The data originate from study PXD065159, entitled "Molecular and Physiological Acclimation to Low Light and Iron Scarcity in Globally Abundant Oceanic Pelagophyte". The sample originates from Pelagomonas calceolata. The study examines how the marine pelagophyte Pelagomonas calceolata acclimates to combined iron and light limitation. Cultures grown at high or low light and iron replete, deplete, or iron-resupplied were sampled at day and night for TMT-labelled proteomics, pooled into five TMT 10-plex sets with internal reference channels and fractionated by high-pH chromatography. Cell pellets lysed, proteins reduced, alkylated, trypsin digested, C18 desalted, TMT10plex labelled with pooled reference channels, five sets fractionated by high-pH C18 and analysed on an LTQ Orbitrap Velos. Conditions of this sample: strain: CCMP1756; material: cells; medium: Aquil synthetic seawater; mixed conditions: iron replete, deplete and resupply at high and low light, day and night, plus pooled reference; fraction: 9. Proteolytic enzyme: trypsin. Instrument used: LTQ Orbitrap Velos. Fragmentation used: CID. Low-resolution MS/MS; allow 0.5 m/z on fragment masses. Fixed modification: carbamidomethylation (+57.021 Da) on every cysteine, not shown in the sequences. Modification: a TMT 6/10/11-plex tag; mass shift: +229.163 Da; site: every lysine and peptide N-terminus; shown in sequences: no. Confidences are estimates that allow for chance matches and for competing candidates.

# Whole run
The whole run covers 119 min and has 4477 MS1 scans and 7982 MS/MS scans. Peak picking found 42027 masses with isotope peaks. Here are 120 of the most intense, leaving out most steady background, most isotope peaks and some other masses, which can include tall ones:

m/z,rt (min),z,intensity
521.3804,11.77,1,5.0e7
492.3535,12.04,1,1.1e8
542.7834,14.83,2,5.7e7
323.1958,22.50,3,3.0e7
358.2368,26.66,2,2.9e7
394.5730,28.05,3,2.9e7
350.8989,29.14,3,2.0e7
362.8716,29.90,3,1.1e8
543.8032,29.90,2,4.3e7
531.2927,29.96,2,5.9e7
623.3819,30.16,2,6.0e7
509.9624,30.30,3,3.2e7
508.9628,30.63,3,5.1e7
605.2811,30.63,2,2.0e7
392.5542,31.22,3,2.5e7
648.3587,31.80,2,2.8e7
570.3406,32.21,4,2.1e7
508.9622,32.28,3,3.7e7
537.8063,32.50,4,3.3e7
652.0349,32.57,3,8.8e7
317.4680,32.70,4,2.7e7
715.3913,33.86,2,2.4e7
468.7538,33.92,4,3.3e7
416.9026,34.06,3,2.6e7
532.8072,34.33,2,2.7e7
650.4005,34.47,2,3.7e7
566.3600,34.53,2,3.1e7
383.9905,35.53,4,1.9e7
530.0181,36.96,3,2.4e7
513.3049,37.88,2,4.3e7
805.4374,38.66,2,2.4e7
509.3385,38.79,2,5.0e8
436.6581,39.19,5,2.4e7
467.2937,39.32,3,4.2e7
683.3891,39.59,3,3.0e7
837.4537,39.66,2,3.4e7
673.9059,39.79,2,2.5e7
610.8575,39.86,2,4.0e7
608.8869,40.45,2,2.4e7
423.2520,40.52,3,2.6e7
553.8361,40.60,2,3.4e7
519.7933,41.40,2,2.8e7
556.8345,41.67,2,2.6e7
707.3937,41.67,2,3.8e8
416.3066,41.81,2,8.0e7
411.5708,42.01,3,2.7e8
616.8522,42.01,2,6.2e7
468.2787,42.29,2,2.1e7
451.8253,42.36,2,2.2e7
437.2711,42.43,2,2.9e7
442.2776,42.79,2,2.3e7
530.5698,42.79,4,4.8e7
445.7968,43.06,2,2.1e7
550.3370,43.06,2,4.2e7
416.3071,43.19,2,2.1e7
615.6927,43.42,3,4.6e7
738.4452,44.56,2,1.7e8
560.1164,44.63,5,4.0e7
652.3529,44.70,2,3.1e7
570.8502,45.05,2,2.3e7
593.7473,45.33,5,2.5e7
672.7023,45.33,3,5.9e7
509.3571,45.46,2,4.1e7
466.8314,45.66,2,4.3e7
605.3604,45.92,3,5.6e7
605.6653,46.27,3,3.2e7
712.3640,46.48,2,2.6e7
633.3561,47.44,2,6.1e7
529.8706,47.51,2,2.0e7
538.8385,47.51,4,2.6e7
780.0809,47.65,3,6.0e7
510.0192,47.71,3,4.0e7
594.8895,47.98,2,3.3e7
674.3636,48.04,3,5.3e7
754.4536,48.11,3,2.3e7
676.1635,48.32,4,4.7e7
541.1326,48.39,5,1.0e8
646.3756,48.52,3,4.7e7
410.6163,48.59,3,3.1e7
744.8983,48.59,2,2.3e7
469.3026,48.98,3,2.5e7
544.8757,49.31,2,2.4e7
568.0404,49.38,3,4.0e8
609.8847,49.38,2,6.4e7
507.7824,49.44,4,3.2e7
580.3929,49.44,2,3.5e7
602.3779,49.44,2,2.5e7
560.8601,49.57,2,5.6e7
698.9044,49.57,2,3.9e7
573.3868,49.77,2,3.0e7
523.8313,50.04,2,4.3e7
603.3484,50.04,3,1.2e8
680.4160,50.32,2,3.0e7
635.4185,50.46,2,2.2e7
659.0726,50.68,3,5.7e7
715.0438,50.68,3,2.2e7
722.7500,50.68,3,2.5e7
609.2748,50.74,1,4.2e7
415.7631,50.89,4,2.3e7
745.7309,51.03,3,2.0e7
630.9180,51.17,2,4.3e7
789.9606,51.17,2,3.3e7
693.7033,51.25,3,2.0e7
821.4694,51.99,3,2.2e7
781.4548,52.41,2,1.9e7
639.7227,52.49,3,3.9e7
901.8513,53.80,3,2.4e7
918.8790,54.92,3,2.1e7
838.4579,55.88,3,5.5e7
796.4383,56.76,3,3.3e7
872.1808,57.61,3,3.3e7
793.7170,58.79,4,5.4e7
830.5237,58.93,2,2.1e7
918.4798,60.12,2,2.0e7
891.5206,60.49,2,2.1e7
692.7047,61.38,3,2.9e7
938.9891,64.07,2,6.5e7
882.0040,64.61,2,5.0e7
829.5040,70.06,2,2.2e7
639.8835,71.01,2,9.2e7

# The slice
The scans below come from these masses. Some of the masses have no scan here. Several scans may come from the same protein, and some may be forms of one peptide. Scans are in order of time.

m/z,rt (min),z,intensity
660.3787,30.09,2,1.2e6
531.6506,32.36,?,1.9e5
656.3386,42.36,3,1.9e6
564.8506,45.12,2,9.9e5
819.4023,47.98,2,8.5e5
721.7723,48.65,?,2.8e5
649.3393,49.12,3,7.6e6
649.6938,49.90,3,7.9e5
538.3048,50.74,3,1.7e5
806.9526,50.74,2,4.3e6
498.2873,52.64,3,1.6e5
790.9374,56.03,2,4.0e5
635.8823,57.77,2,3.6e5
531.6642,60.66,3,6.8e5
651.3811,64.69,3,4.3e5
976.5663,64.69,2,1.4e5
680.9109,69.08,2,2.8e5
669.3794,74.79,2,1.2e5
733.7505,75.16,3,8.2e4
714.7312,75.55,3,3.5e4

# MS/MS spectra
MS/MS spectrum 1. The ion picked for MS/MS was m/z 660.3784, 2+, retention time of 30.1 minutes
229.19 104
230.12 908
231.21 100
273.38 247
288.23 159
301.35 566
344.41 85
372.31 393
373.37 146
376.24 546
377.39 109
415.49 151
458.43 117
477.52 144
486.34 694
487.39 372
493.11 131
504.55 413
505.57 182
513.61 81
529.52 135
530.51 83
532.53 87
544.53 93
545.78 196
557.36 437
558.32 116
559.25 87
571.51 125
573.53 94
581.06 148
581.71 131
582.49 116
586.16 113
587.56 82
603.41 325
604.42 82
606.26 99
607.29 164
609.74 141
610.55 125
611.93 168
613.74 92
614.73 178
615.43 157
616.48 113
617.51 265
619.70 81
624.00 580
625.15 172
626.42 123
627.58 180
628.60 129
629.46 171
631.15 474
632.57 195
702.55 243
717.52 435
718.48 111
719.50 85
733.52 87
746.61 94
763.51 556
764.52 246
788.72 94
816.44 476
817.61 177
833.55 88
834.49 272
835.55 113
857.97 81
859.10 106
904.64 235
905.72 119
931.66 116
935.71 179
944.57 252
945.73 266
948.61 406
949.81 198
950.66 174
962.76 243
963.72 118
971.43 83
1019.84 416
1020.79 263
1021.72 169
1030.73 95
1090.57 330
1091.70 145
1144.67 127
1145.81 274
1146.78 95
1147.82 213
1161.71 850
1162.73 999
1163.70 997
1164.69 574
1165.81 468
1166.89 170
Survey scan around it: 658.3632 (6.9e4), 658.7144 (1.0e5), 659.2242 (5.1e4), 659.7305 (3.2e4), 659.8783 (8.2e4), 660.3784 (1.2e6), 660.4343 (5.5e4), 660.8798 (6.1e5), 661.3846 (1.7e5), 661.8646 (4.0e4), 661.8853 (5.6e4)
Proposed peptides:
- AANACVQK (confidence 99%)
From: Uncharacterized protein (PCAL00307_LOCUS18851, A0A7S4ECF9)
Peak assignments: {"301.35": "b(1)", "372.31": "b(2)", "376.24": "y(1)", "377.39": "y(1) iso1", "458.43": "a(3)", "486.34": "b(3)", "504.55": "y(2)", "505.57": "y(2) iso1", "557.36": "b(4)", "558.32": "b(4) iso1", "603.41": "y(3)", "604.42": "y(3) iso1", "717.52": "b(5)", "718.48": "b(5) iso1", "763.51": "y(4)", "764.52": "y(4) iso1", "816.44": "b(6)", "817.61": "b(6) iso1", "834.49": "y(5)", "835.55": "y(5) iso1", "944.57": "b(7)", "948.61": "y(6)"}

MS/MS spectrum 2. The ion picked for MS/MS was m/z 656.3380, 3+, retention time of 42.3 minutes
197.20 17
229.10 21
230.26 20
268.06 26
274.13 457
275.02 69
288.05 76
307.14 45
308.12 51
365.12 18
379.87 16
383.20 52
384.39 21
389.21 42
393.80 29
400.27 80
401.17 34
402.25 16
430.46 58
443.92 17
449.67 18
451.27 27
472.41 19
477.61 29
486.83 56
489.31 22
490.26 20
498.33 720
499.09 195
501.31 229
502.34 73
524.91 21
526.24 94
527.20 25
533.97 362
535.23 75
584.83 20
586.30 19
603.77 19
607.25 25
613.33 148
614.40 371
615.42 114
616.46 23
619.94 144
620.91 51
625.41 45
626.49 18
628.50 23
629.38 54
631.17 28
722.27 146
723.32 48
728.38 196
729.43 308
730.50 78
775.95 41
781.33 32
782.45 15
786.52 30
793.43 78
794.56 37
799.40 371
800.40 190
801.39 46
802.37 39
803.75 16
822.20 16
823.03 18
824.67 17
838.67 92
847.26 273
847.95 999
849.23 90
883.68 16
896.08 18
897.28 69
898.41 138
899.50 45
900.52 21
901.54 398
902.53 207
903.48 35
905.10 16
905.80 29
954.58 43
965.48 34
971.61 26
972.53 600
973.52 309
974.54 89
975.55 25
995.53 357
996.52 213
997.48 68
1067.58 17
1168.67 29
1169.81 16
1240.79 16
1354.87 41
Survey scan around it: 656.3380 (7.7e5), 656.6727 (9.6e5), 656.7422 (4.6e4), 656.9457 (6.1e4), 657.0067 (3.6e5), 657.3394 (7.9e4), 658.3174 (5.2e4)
Proposed peptides:
- SLAIDGDAPVADSHDVR (confidence 99%)
From: Nop domain-containing protein (PECAL_2P25550, A0A8J2SD30)
Peak assignments: {"274.13": "y(2)", "307.14": "y(5)++", "389.21": "y(3)", "400.27": "y(7)++", "486.83": "b(8)++", "498.33": "y(9)++", "501.31": "b(3)", "502.34": "b(3) iso1", "526.24": "y(4)", "527.20": "y(4) iso1", "533.97": "y(10)++", "584.83": "b(10)++", "613.33": "y(5)", "614.40": "b(4)", "615.42": "b(4) iso1", "619.94": "y(12)++", "728.38": "y(6)", "729.43": "b(5)", "730.50": "b(5) iso1", "786.52": "b(6)", "799.40": "y(7)", "800.40": "y(7) iso1", "838.67": "b(15)-H2O++", "847.26": "b(15)++", "898.41": "y(8)", "899.50": "y(8) iso1", "901.54": "b(7)", "902.53": "b(7) iso1", "972.53": "b(8)", "973.52": "b(8) iso1", "995.53": "y(9)", "996.52": "y(9) iso1", "1168.67": "b(10)", "1169.81": "b(10) iso1"}

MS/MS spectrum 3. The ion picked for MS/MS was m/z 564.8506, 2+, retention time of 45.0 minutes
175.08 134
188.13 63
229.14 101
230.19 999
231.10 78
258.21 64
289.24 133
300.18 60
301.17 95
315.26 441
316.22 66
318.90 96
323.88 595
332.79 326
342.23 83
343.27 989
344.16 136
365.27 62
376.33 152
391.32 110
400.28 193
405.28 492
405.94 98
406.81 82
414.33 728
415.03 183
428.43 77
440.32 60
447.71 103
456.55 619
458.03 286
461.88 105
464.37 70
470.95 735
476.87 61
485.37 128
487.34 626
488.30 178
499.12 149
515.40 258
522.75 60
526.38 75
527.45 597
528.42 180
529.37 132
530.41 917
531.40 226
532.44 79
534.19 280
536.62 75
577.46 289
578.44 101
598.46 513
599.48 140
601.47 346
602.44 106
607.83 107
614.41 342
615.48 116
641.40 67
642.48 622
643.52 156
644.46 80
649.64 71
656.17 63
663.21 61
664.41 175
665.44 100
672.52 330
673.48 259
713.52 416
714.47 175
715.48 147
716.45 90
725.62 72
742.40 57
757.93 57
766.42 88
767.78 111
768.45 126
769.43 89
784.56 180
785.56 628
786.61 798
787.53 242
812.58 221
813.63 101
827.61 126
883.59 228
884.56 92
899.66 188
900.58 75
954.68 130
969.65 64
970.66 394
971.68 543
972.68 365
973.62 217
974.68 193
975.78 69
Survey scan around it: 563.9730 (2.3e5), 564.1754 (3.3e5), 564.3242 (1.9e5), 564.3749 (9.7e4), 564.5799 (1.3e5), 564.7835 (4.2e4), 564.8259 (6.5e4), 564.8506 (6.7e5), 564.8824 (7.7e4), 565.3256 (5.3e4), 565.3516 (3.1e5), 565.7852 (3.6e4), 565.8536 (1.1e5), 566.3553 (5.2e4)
Proposed peptides:
- LAAEVVAAR (confidence 90%)
Peak assignments: {"175.08": "y(1)", "229.14": "y(2)-NH3", "258.21": "y(5)++", "300.18": "y(3)-NH3", "315.26": "a(1)", "343.27": "b(1)", "414.33": "b(2)", "485.37": "b(3)", "515.40": "y(5)", "614.41": "b(4)", "615.48": "b(4) iso1", "713.52": "b(5)", "714.47": "b(5) iso1", "715.48": "y(7)", "716.45": "y(7) iso1", "768.45": "y(8)-H2O", "786.61": "y(8)", "787.53": "y(8) iso1", "812.58": "b(6)", "813.63": "b(6) iso1", "883.59": "b(7)", "884.56": "b(7) iso1", "954.68": "b(8)"}

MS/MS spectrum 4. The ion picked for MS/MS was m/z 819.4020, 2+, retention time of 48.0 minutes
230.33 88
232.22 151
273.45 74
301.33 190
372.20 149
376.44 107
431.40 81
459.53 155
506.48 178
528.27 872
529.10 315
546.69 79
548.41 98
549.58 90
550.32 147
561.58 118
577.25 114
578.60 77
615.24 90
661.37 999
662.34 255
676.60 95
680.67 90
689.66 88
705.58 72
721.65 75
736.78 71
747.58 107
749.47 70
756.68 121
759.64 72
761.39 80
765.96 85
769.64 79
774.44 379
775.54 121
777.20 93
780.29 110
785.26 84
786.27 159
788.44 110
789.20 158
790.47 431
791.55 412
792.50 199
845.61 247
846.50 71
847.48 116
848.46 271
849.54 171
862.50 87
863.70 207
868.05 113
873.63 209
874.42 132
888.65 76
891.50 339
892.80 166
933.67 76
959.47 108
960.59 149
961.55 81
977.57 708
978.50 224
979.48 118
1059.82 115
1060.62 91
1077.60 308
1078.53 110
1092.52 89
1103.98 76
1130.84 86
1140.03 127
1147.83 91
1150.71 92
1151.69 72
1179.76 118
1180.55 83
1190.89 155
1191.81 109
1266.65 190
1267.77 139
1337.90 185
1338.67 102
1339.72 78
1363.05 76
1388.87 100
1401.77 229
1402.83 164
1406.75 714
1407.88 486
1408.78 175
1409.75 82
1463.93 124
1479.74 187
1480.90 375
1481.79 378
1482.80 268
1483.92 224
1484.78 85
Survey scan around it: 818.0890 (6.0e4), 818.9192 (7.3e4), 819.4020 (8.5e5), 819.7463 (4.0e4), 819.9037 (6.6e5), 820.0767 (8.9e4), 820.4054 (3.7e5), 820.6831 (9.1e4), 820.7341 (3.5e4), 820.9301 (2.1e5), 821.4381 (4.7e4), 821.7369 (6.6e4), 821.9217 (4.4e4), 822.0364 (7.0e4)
Proposed peptides:
- AASSDETWLTDGR (confidence 99%)
From: Damage-control phosphatase ARMT1-like metal-binding domain-containing protein (PCAL00307_LOCUS6745, A0A7S4E5W3)
Peak assignments: {"232.22": "y(2)", "273.45": "a(1)", "301.33": "b(1)", "372.20": "b(2)", "431.40": "a(3)", "546.69": "y(9)++", "661.37": "b(5)", "662.34": "b(5) iso1", "747.58": "y(6)", "790.47": "b(6)", "848.46": "y(7)", "849.54": "y(7) iso1", "891.50": "b(7)", "977.57": "y(8)", "978.50": "y(8) iso1", "1077.60": "b(8)", "1078.53": "b(8) iso1", "1092.52": "y(9)", "1266.65": "y(11)", "1267.77": "y(11) iso1", "1406.75": "b(11)", "1407.88": "b(11) iso1"}

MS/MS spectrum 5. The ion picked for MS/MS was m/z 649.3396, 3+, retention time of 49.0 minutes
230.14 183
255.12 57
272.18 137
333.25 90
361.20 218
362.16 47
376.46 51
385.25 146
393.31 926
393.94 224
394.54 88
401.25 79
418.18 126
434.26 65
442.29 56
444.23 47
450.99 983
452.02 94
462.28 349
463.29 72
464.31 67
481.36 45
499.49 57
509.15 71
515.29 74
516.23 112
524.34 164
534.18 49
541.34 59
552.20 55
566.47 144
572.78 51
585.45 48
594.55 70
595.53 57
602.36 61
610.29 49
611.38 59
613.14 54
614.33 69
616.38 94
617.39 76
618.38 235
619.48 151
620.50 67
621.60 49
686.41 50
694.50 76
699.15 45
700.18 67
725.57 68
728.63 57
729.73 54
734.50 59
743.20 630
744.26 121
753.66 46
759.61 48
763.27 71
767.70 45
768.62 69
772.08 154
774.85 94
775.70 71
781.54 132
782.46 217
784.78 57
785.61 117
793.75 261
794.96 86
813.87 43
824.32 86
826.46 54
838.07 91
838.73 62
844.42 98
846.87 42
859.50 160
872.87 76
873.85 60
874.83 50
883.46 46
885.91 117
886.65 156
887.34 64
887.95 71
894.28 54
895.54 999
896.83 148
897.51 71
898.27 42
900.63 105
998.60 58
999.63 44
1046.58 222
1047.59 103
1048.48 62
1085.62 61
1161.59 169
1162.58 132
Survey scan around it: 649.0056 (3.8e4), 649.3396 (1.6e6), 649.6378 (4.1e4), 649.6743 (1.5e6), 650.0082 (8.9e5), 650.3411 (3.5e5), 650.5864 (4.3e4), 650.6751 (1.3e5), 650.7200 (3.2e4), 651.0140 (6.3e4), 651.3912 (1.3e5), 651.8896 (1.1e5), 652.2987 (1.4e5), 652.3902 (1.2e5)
Proposed peptides:
- MTPSPTSDDMLRIPR (confidence 99%)
From: Plastid lipid-associated protein/fibrillin conserved domain-containing protein (PECAL_2P07800, A0A8J2SJN0)
Peak assignments: {"255.12": "y(2)-NH3", "272.18": "y(2)", "333.25": "a(1)", "361.20": "b(1)", "362.16": "b(1) iso1", "385.25": "y(3)", "393.31": "y(6)++", "444.23": "b(2)-H2O", "450.99": "y(7)++", "462.28": "b(2)", "463.29": "b(2) iso1", "602.36": "y(10)++", "618.38": "a(4)", "743.20": "y(13)++", "781.54": "b(12)++", "785.61": "y(6)", "793.75": "y(14)++", "826.46": "b(6)-H2O", "838.07": "b(13)++", "844.42": "b(6)", "886.65": "b(14)++", "900.63": "y(7)", "1046.58": "b(8)", "1047.59": "b(8) iso1", "1161.59": "b(9)", "1162.58": "b(9) iso1"}

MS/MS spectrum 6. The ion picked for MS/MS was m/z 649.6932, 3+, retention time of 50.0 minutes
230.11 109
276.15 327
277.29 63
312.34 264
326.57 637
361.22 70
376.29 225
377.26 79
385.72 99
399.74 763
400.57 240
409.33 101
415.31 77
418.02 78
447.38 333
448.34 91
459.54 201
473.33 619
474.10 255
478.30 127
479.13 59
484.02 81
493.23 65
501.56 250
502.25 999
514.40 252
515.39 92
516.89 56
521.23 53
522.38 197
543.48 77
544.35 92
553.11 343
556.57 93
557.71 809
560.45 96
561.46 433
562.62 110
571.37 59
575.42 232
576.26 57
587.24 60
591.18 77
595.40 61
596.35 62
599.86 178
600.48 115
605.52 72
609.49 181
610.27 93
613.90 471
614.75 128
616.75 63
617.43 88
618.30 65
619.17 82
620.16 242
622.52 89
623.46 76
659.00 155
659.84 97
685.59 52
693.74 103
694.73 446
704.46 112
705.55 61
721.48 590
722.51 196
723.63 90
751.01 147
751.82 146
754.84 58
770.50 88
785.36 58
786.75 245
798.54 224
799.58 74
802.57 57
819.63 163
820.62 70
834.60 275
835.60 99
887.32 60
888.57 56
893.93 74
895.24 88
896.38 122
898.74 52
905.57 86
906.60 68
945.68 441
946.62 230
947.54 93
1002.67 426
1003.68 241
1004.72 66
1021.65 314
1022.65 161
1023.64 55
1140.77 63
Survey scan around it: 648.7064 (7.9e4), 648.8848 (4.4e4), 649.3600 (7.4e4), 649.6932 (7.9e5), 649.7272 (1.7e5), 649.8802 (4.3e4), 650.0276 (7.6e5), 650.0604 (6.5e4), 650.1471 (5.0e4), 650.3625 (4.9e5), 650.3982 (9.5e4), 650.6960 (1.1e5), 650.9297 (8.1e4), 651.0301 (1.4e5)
Proposed peptides:
- GQVHFFPAICNAK (confidence 99%)
From: Uncharacterized protein (PCAL00307_LOCUS3248, A0A7S3ZMB4)
Peak assignments: {"326.57": "b(4)++", "376.29": "y(1)", "377.26": "y(1) iso1", "399.74": "b(5)++", "415.31": "b(2)", "418.02": "y(5)++", "447.38": "y(2)", "448.34": "y(2) iso1", "473.33": "b(6)++", "502.25": "y(7)++", "514.40": "b(3)", "515.39": "b(3) iso1", "543.48": "y(3)-H2O", "557.71": "b(8)++", "561.46": "y(3)", "562.62": "y(3) iso1", "575.42": "y(8)++", "613.90": "b(9)++", "704.46": "y(4)-NH3", "705.55": "y(4)-NH3 iso1", "721.48": "y(4)", "722.51": "y(4) iso1", "751.01": "b(11)++", "770.50": "a(5)", "786.75": "b(12)++", "798.54": "b(5)", "799.58": "b(5) iso1", "834.60": "y(5)", "835.60": "y(5) iso1", "905.57": "y(6)", "945.68": "b(6)", "946.62": "b(6) iso1", "1002.67": "y(7)", "1003.68": "y(7) iso1"}

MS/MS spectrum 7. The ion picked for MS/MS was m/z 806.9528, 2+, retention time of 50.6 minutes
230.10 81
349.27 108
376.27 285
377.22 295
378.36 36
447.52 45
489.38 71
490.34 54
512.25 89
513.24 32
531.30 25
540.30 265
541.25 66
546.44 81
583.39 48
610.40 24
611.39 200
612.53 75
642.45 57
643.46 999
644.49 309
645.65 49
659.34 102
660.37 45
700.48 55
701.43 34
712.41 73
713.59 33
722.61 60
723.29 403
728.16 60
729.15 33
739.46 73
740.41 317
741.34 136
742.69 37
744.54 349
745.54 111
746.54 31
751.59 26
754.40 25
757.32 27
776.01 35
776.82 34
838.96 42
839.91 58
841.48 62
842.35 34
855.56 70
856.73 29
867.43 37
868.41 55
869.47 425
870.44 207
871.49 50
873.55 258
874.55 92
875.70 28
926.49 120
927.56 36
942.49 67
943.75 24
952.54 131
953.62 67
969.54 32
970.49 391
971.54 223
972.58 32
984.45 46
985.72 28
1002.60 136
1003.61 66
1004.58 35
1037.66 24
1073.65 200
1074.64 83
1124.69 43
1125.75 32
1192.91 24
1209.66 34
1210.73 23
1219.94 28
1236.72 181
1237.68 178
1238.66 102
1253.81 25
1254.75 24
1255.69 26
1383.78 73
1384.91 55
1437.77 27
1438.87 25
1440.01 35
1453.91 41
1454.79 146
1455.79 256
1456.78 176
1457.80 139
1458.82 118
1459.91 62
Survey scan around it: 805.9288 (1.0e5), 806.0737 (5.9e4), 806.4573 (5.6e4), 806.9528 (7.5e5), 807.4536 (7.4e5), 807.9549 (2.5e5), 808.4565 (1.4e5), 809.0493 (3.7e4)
Proposed peptides:
- FYAEETPGLK (confidence 99%)
From: Protein transport protein Sec61 subunit beta (PECAL_1P10800, A0A8J2WQC4)
Peak assignments: {"349.27": "a(1)", "376.27": "y(1)", "377.22": "b(1)", "378.36": "b(1) iso1", "489.38": "y(2)", "512.25": "a(2)", "540.30": "b(2)", "541.25": "b(2) iso1", "546.44": "y(3)", "583.39": "a(3)", "611.39": "b(3)", "612.53": "b(3) iso1", "643.46": "y(4)", "644.49": "y(4) iso1", "712.41": "a(4)", "740.41": "b(4)", "741.34": "b(4) iso1", "744.54": "y(5)", "745.54": "y(5) iso1", "841.48": "a(5)", "855.56": "y(6)-H2O", "856.73": "y(6)-H2O iso1", "869.47": "b(5)", "870.44": "b(5) iso1", "873.55": "y(6)", "874.55": "y(6) iso1", "942.49": "a(6)", "952.54": "b(6)-H2O", "953.62": "b(6)-H2O iso1", "970.49": "b(6)", "971.54": "b(6) iso1", "1002.60": "y(7)", "1003.61": "y(7) iso1", "1073.65": "y(8)", "1074.64": "y(8) iso1", "1124.69": "b(8)", "1125.75": "b(8) iso1", "1209.66": "a(9)", "1236.72": "y(9)", "1237.68": "b(9)", "1238.66": "b(9) iso1"}

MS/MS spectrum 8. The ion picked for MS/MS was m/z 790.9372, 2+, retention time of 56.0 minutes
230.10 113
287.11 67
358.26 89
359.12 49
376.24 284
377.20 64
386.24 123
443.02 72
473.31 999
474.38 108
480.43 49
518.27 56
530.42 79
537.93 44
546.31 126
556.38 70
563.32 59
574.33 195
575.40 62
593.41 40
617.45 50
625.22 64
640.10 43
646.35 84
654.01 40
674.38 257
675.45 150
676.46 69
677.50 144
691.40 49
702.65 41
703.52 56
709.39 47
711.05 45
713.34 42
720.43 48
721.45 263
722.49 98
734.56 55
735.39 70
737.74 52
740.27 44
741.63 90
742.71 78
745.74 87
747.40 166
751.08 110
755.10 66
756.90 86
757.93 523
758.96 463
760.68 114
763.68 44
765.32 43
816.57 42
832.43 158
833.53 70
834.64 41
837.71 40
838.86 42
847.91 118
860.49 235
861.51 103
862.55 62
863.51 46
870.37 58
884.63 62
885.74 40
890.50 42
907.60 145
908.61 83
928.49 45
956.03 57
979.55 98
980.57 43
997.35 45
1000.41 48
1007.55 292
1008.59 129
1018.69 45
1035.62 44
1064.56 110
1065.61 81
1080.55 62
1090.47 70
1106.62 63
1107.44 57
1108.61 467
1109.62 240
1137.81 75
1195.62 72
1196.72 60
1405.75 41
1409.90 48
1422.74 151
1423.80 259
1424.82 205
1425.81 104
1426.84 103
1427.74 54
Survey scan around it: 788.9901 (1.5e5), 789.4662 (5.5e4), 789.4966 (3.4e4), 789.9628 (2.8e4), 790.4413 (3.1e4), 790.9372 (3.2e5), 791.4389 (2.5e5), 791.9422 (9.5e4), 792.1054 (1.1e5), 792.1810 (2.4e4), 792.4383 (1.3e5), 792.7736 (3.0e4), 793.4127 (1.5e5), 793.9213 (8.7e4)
Proposed peptides:
- GVCQWFTPK (confidence 99%)
From: CSD domain-containing protein (PECAL_2P26620, A0A8J2X0N6)
Peak assignments: {"287.11": "b(1)", "358.26": "a(2) or y(1)-H2O", "376.24": "y(1)", "377.20": "y(1) iso1", "386.24": "b(2)", "473.31": "y(2)", "474.38": "y(2) iso1", "546.31": "b(3)", "556.38": "y(3)-H2O", "574.33": "y(3)", "575.40": "y(3) iso1", "646.35": "a(4)", "674.38": "b(4)", "703.52": "y(4)-H2O", "721.45": "y(4)", "722.49": "y(4) iso1", "832.43": "a(5)", "860.49": "b(5)", "861.51": "b(5) iso1", "890.50": "y(5)-NH3", "907.60": "y(5)", "908.61": "y(5) iso1", "979.55": "a(6)", "1007.55": "b(6)", "1008.59": "b(6) iso1", "1035.62": "y(6)", "1080.55": "a(7)", "1090.47": "b(7)-H2O", "1108.61": "b(7)", "1109.62": "b(7) iso1", "1195.62": "y(7)", "1196.72": "y(7) iso1"}

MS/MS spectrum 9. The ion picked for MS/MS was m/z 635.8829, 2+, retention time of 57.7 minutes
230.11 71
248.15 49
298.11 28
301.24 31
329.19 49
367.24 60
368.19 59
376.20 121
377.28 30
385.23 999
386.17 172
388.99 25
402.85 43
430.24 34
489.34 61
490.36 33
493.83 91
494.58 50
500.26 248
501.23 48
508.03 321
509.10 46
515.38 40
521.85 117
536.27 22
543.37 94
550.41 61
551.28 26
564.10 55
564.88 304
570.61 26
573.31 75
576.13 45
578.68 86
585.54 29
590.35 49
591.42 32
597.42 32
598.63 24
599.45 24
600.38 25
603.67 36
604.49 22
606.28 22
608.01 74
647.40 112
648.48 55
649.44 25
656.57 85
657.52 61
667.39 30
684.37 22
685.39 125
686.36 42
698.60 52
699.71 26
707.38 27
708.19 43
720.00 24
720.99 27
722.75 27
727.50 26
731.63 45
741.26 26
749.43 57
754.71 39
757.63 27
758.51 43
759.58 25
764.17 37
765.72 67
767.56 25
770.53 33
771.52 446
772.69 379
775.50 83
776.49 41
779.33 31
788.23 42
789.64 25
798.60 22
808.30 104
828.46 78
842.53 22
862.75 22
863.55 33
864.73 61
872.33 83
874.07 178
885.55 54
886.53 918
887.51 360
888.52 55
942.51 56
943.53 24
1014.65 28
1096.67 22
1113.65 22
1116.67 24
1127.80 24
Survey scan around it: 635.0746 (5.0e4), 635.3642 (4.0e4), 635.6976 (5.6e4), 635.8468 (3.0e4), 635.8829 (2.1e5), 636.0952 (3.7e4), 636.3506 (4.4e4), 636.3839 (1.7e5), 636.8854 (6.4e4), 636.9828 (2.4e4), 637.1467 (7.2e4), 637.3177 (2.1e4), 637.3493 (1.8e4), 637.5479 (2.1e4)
Proposed peptides:
- VTLLDDPLR (confidence 90%)
From: JmjC domain-containing protein (PECAL_2P00550, A0A8J2S7Q2)
Peak assignments: {"301.24": "a(1)", "329.19": "b(1)", "367.24": "y(3)-H2O", "385.23": "y(3)", "386.17": "y(3) iso1", "430.24": "b(2)", "500.26": "y(4)", "501.23": "y(4) iso1", "515.38": "a(3)", "543.37": "b(3)", "656.57": "b(4)", "771.52": "b(5)", "886.53": "b(6)", "887.51": "b(6) iso1", "942.51": "y(8)", "943.53": "y(8) iso1", "1096.67": "b(8)"}

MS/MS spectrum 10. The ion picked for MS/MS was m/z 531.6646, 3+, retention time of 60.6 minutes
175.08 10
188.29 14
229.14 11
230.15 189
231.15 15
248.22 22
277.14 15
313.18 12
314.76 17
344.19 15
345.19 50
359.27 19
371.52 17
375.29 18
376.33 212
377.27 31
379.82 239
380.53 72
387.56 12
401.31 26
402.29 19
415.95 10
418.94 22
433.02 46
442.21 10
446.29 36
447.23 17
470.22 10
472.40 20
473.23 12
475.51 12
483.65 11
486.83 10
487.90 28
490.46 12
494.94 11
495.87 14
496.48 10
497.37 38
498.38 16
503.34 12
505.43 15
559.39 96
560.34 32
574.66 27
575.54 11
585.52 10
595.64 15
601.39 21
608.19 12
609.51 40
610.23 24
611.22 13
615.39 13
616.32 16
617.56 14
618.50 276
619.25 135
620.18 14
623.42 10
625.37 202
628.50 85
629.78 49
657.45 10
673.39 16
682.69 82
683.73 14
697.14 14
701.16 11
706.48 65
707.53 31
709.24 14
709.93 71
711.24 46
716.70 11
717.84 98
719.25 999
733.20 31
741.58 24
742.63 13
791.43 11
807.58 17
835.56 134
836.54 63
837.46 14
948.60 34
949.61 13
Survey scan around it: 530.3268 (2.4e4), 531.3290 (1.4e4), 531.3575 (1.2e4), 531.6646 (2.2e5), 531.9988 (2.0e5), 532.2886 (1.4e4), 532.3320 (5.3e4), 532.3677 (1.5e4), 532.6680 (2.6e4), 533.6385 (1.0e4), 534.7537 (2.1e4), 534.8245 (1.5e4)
Proposed peptides:
- DTLFELIRK (confidence 85%)
From: Serine/threonine protein phosphatase 2A regulatory subunit (PECAL_3P18970, A0A8J2SJG1)
Peak assignments: {"345.19": "b(1)", "376.33": "y(1)", "377.27": "y(1) iso1", "379.82": "y(4)++", "446.29": "b(2)", "559.39": "b(3)", "560.34": "b(3) iso1", "574.66": "y(7)++", "609.51": "b(8)++", "625.37": "y(8)++", "628.50": "y(3)-NH3", "706.48": "b(4)", "707.53": "b(4) iso1", "741.58": "y(4)-NH3", "742.63": "y(4)-NH3 iso1", "835.56": "b(5)", "836.54": "b(5) iso1", "948.60": "b(6)", "949.61": "b(6) iso1"}

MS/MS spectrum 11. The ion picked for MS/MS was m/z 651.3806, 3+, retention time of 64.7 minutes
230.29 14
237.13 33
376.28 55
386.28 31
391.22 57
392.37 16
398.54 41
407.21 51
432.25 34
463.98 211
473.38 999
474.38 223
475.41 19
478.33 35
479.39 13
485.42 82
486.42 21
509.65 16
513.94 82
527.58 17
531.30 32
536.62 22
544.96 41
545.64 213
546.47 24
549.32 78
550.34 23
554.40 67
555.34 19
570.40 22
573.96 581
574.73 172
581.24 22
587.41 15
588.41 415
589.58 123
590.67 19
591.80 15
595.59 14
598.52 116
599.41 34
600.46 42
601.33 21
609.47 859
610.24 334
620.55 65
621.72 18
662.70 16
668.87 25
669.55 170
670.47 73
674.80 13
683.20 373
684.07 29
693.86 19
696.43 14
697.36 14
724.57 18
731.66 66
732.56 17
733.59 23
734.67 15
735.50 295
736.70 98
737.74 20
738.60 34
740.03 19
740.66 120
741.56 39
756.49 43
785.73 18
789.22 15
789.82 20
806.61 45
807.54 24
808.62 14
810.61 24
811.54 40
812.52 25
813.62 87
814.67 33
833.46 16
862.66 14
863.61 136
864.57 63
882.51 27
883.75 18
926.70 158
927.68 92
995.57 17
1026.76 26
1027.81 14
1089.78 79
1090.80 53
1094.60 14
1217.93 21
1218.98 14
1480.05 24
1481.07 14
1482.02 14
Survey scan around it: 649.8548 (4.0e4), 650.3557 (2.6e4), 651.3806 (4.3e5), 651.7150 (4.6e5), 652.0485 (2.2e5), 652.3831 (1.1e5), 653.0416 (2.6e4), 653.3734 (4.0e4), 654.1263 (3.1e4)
Proposed peptides:
- GVVLASGLYGAFDPK (confidence 99%)
From: Uncharacterized protein (PECAL_1P06690, A0A8J2S3I6)
Peak assignments: {"376.28": "y(1)", "386.28": "b(2)", "398.54": "b(7)-H2O++", "463.98": "b(8)++", "473.38": "y(2)", "474.38": "y(2) iso1", "485.42": "b(3)", "486.42": "b(3) iso1", "513.94": "y(7)++", "545.64": "b(9)++", "573.96": "b(10)++", "588.41": "y(3)", "589.58": "y(3) iso1", "598.52": "b(4)", "599.41": "b(4) iso1", "600.46": "b(11)-H2O++", "609.47": "b(11)++", "669.55": "b(5)", "670.47": "b(5) iso1", "683.20": "b(12)++", "731.66": "b(13)-H2O++", "735.50": "y(4)", "736.70": "y(4) iso1", "738.60": "b(6)-H2O", "740.66": "b(13)++", "756.49": "b(6)", "806.61": "y(5)", "807.54": "y(5) iso1", "813.62": "b(7)", "814.67": "b(7) iso1", "863.61": "y(6)", "864.57": "y(6) iso1", "926.70": "b(8)", "927.68": "b(8) iso1", "1026.76": "y(7)", "1027.81": "y(7) iso1", "1089.78": "b(9)", "1090.80": "b(9) iso1", "1217.93": "b(11)", "1218.98": "b(11) iso1"}

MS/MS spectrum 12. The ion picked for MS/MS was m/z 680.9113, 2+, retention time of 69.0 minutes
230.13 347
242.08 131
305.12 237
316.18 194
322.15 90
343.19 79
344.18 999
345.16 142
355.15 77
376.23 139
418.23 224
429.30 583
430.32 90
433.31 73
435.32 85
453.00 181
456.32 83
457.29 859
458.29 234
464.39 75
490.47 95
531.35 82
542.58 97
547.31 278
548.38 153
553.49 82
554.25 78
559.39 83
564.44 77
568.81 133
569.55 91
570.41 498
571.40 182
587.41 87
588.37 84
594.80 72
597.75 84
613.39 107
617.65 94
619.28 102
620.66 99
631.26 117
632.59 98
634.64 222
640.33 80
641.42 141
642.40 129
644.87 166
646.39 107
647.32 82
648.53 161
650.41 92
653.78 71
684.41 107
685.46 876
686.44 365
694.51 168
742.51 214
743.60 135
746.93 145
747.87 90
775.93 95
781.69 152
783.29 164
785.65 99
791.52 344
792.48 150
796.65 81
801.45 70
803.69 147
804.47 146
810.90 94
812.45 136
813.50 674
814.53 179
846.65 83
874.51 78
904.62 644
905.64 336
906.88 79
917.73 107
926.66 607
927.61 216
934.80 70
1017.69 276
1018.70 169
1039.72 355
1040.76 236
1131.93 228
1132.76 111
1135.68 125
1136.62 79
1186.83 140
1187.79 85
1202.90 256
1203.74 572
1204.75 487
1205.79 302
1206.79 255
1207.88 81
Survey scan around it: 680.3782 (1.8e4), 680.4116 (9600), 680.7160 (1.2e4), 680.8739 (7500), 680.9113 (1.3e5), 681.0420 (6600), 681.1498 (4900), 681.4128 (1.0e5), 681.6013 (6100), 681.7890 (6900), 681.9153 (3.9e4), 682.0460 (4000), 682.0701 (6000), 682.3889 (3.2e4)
Proposed peptides:
- NILDGALLFR (confidence 99%)
From: RSE1/DDB1/CPSF1 C-terminal domain-containing protein (PECAL_3P19930, A0A8J2SHN4)
Peak assignments: {"316.18": "a(1)", "322.15": "y(2)", "344.18": "b(1)", "429.30": "a(2)", "435.32": "y(3)", "453.00": "y(8)++", "457.29": "b(2)", "458.29": "b(2) iso1", "531.35": "y(4)-NH3", "548.38": "y(4)", "553.49": "b(3)-NH3", "570.41": "b(3)", "571.40": "b(3) iso1", "685.46": "b(4)", "686.44": "b(4) iso1", "742.51": "b(5)", "743.60": "b(5) iso1", "791.52": "y(7)", "792.48": "y(7) iso1", "813.50": "b(6)", "814.53": "b(6) iso1", "904.62": "y(8)", "905.64": "y(8) iso1", "926.66": "b(7)", "927.61": "b(7) iso1", "1017.69": "y(9)", "1018.70": "y(9) iso1", "1039.72": "b(8)", "1040.76": "b(8) iso1", "1186.83": "b(9)", "1187.79": "b(9) iso1"}

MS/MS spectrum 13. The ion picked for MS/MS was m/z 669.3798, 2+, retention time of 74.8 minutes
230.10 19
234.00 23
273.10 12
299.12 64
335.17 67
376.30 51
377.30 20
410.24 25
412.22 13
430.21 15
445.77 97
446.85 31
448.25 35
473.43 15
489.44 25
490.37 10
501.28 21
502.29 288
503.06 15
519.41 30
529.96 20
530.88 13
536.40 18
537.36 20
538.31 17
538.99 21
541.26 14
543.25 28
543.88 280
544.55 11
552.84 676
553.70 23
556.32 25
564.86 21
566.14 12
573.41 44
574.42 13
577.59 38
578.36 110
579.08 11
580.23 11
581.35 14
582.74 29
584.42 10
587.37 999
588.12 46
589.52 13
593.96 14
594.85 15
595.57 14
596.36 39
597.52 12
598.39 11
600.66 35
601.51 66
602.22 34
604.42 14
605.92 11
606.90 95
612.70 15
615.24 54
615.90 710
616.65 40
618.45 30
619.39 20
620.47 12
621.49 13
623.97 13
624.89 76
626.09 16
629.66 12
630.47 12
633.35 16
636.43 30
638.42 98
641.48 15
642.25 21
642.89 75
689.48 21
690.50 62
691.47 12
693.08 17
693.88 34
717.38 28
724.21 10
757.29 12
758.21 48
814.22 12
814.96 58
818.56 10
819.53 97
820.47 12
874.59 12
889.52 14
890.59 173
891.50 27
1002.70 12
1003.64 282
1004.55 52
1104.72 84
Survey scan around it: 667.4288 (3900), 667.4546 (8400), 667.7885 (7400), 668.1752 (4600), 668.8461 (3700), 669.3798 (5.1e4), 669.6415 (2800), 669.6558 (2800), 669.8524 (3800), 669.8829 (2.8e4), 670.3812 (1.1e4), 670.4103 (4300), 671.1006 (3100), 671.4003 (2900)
Proposed peptides:
- AYLLEALTSGA (confidence 90%)
From: Uncharacterized protein (PECAL_5P02150, A0A8J2SSZ6)
Peak assignments: {"335.17": "y(4)", "448.25": "y(5)", "501.28": "y(6)-H2O", "519.41": "y(6)", "690.50": "b(4)", "691.47": "b(4) iso1", "819.53": "b(5)", "820.47": "b(5) iso1", "890.59": "b(6)", "891.50": "b(6) iso1", "1003.64": "b(7)", "1004.55": "b(7) iso1", "1104.72": "b(8)"}

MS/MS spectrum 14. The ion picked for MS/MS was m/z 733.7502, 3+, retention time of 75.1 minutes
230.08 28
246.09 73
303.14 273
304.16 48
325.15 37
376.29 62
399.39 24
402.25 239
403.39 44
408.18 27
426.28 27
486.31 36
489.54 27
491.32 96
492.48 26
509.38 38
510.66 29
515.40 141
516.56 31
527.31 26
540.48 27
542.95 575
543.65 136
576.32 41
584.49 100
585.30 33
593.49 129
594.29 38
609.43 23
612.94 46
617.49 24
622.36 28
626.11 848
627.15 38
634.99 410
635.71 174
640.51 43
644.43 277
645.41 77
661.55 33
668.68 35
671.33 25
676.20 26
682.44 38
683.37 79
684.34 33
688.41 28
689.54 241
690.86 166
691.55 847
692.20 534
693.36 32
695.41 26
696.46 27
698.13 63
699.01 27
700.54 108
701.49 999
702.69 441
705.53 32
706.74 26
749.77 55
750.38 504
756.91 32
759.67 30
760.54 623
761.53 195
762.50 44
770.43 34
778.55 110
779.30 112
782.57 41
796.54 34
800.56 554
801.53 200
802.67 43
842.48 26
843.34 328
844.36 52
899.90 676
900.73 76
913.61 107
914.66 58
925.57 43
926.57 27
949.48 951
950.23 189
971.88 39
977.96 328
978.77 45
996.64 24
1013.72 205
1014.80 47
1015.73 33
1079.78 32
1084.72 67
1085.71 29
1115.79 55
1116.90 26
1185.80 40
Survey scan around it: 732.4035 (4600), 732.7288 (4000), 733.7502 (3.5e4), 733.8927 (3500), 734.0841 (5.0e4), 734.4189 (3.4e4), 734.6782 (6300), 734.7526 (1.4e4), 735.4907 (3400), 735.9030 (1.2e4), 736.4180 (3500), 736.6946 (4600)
Proposed peptides:
- M[Oxidation]QALAPNLTTLVGELVGAR (confidence 99%)
From: Nop domain-containing protein (PECAL_2P25550, A0A8J2SD30)
Peak assignments: {"303.14": "y(3)", "402.25": "y(4)", "403.39": "y(4) iso1", "515.40": "y(5)", "516.56": "y(5) iso1", "542.95": "b(8)++", "576.32": "b(3)", "584.49": "b(9)-H2O++", "593.49": "b(9)++", "634.99": "b(10)-H2O++", "644.43": "y(6)", "645.41": "y(6) iso1", "689.54": "b(4)", "691.55": "b(11)-H2O++", "700.54": "b(11)++", "701.49": "y(7)", "702.69": "y(7) iso1", "750.38": "b(12)++", "760.54": "b(5)", "761.53": "b(5) iso1", "778.55": "b(13)++", "782.57": "y(8)-H2O", "800.56": "y(8)", "801.53": "y(8) iso1", "843.34": "b(14)++", "899.90": "b(15)++", "913.61": "y(9)", "914.66": "y(9) iso1", "949.48": "b(16)++", "977.96": "b(17)++", "1084.72": "b(8)", "1085.71": "b(8) iso1", "1115.79": "y(11)", "1116.90": "y(11) iso1", "1185.80": "b(9)"}

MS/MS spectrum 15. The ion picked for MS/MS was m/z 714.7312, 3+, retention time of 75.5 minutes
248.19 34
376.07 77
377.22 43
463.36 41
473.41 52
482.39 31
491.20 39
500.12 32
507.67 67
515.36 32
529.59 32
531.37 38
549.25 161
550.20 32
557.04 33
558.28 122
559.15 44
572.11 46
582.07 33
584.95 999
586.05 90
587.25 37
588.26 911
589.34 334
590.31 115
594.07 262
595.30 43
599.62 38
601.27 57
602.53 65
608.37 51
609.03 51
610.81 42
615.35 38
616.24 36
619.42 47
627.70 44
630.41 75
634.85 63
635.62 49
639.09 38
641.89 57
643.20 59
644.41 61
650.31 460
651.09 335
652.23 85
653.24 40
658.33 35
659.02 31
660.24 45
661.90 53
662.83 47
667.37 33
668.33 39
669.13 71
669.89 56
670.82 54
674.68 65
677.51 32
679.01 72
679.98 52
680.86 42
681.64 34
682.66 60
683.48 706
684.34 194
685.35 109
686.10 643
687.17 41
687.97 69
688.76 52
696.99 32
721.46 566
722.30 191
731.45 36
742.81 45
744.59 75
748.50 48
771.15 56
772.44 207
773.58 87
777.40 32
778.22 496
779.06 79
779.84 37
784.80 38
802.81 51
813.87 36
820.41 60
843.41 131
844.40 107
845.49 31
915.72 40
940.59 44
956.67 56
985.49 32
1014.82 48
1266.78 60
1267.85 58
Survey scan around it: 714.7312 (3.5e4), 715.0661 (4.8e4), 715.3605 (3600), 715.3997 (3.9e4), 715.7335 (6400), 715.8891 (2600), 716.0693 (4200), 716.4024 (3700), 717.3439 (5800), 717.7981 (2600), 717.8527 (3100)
Proposed peptides:
- DASVLEAVTALAALPMNAR (confidence 99%)
From: BEACH domain-containing protein (PCAL00307_LOCUS9286, A0A7S4E6L2)
Peak assignments: {"491.20": "y(4)", "549.25": "b(9)-H2O++", "558.28": "b(9)++", "584.95": "b(10)-H2O++", "588.26": "y(5)", "589.34": "y(5) iso1", "594.07": "b(10)++", "650.31": "b(11)++ or y(13)++", "683.48": "y(6)-H2O", "684.34": "y(6)-H2O iso1", "686.10": "b(12)++", "721.46": "b(13)++", "772.44": "y(7)", "773.58": "y(7) iso1", "778.22": "b(14)++", "843.41": "y(8)"}

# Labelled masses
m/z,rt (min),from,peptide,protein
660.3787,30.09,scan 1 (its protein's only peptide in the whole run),AANACVQK,Uncharacterized protein (A0A7S4ECF9) (rests on one peptide)
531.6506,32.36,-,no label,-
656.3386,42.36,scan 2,SLAIDGDAPVADSHDVR,Nop domain-containing protein (A0A8J2SD30)
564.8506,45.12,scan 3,LAAEVVAAR,-
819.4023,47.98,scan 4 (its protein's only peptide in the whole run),AASSDETWLTDGR,Damage-control phosphatase ARMT1-like metal-binding domain-containing protein (A0A7S4E5W3) (rests on one peptide)
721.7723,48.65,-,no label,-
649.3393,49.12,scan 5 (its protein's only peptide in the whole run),MTPSPTSDDMLRIPR,Plastid lipid-associated protein/fibrillin conserved domain-containing protein (A0A8J2SJN0) (rests on one peptide)
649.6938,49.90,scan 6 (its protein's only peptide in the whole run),GQVHFFPAICNAK,Uncharacterized protein (A0A7S3ZMB4) (rests on one peptide)
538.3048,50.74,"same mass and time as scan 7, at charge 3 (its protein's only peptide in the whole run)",FYAEETPGLK,Protein transport protein Sec61 subunit beta (A0A8J2WQC4) (rests on one peptide)
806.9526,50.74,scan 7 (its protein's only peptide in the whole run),FYAEETPGLK,Protein transport protein Sec61 subunit beta (A0A8J2WQC4) (rests on one peptide)
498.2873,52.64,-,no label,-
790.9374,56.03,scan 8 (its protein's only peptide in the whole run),GVCQWFTPK,CSD domain-containing protein (A0A8J2X0N6) (rests on one peptide)
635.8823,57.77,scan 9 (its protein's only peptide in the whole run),VTLLDDPLR,JmjC domain-containing protein (A0A8J2S7Q2) (rests on one peptide)
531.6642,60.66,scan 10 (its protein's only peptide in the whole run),DTLFELIRK,Serine/threonine protein phosphatase 2A regulatory subunit (A0A8J2SJG1) (rests on one peptide)
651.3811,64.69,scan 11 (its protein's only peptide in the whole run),GVVLASGLYGAFDPK,Uncharacterized protein (A0A8J2S3I6) (rests on one peptide)
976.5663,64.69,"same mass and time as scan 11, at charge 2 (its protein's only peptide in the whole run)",GVVLASGLYGAFDPK,Uncharacterized protein (A0A8J2S3I6) (rests on one peptide)
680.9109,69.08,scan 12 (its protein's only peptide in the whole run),NILDGALLFR,RSE1/DDB1/CPSF1 C-terminal domain-containing protein (A0A8J2SHN4) (rests on one peptide)
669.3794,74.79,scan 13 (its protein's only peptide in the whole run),AYLLEALTSGA,Uncharacterized protein (A0A8J2SSZ6) (rests on one peptide)
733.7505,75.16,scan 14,M[Oxidation]QALAPNLTTLVGELVGAR,Nop domain-containing protein (A0A8J2SD30)
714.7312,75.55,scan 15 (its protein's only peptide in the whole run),DASVLEAVTALAALPMNAR,BEACH domain-containing protein (A0A7S4E6L2) (rests on one peptide)

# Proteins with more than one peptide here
- Scans 2 and 14: 2 peptides of Nop domain-containing protein (PECAL_2P25550, A0A8J2SD30). These scans cover residues 121-137 and 284-302 of its 498 residues.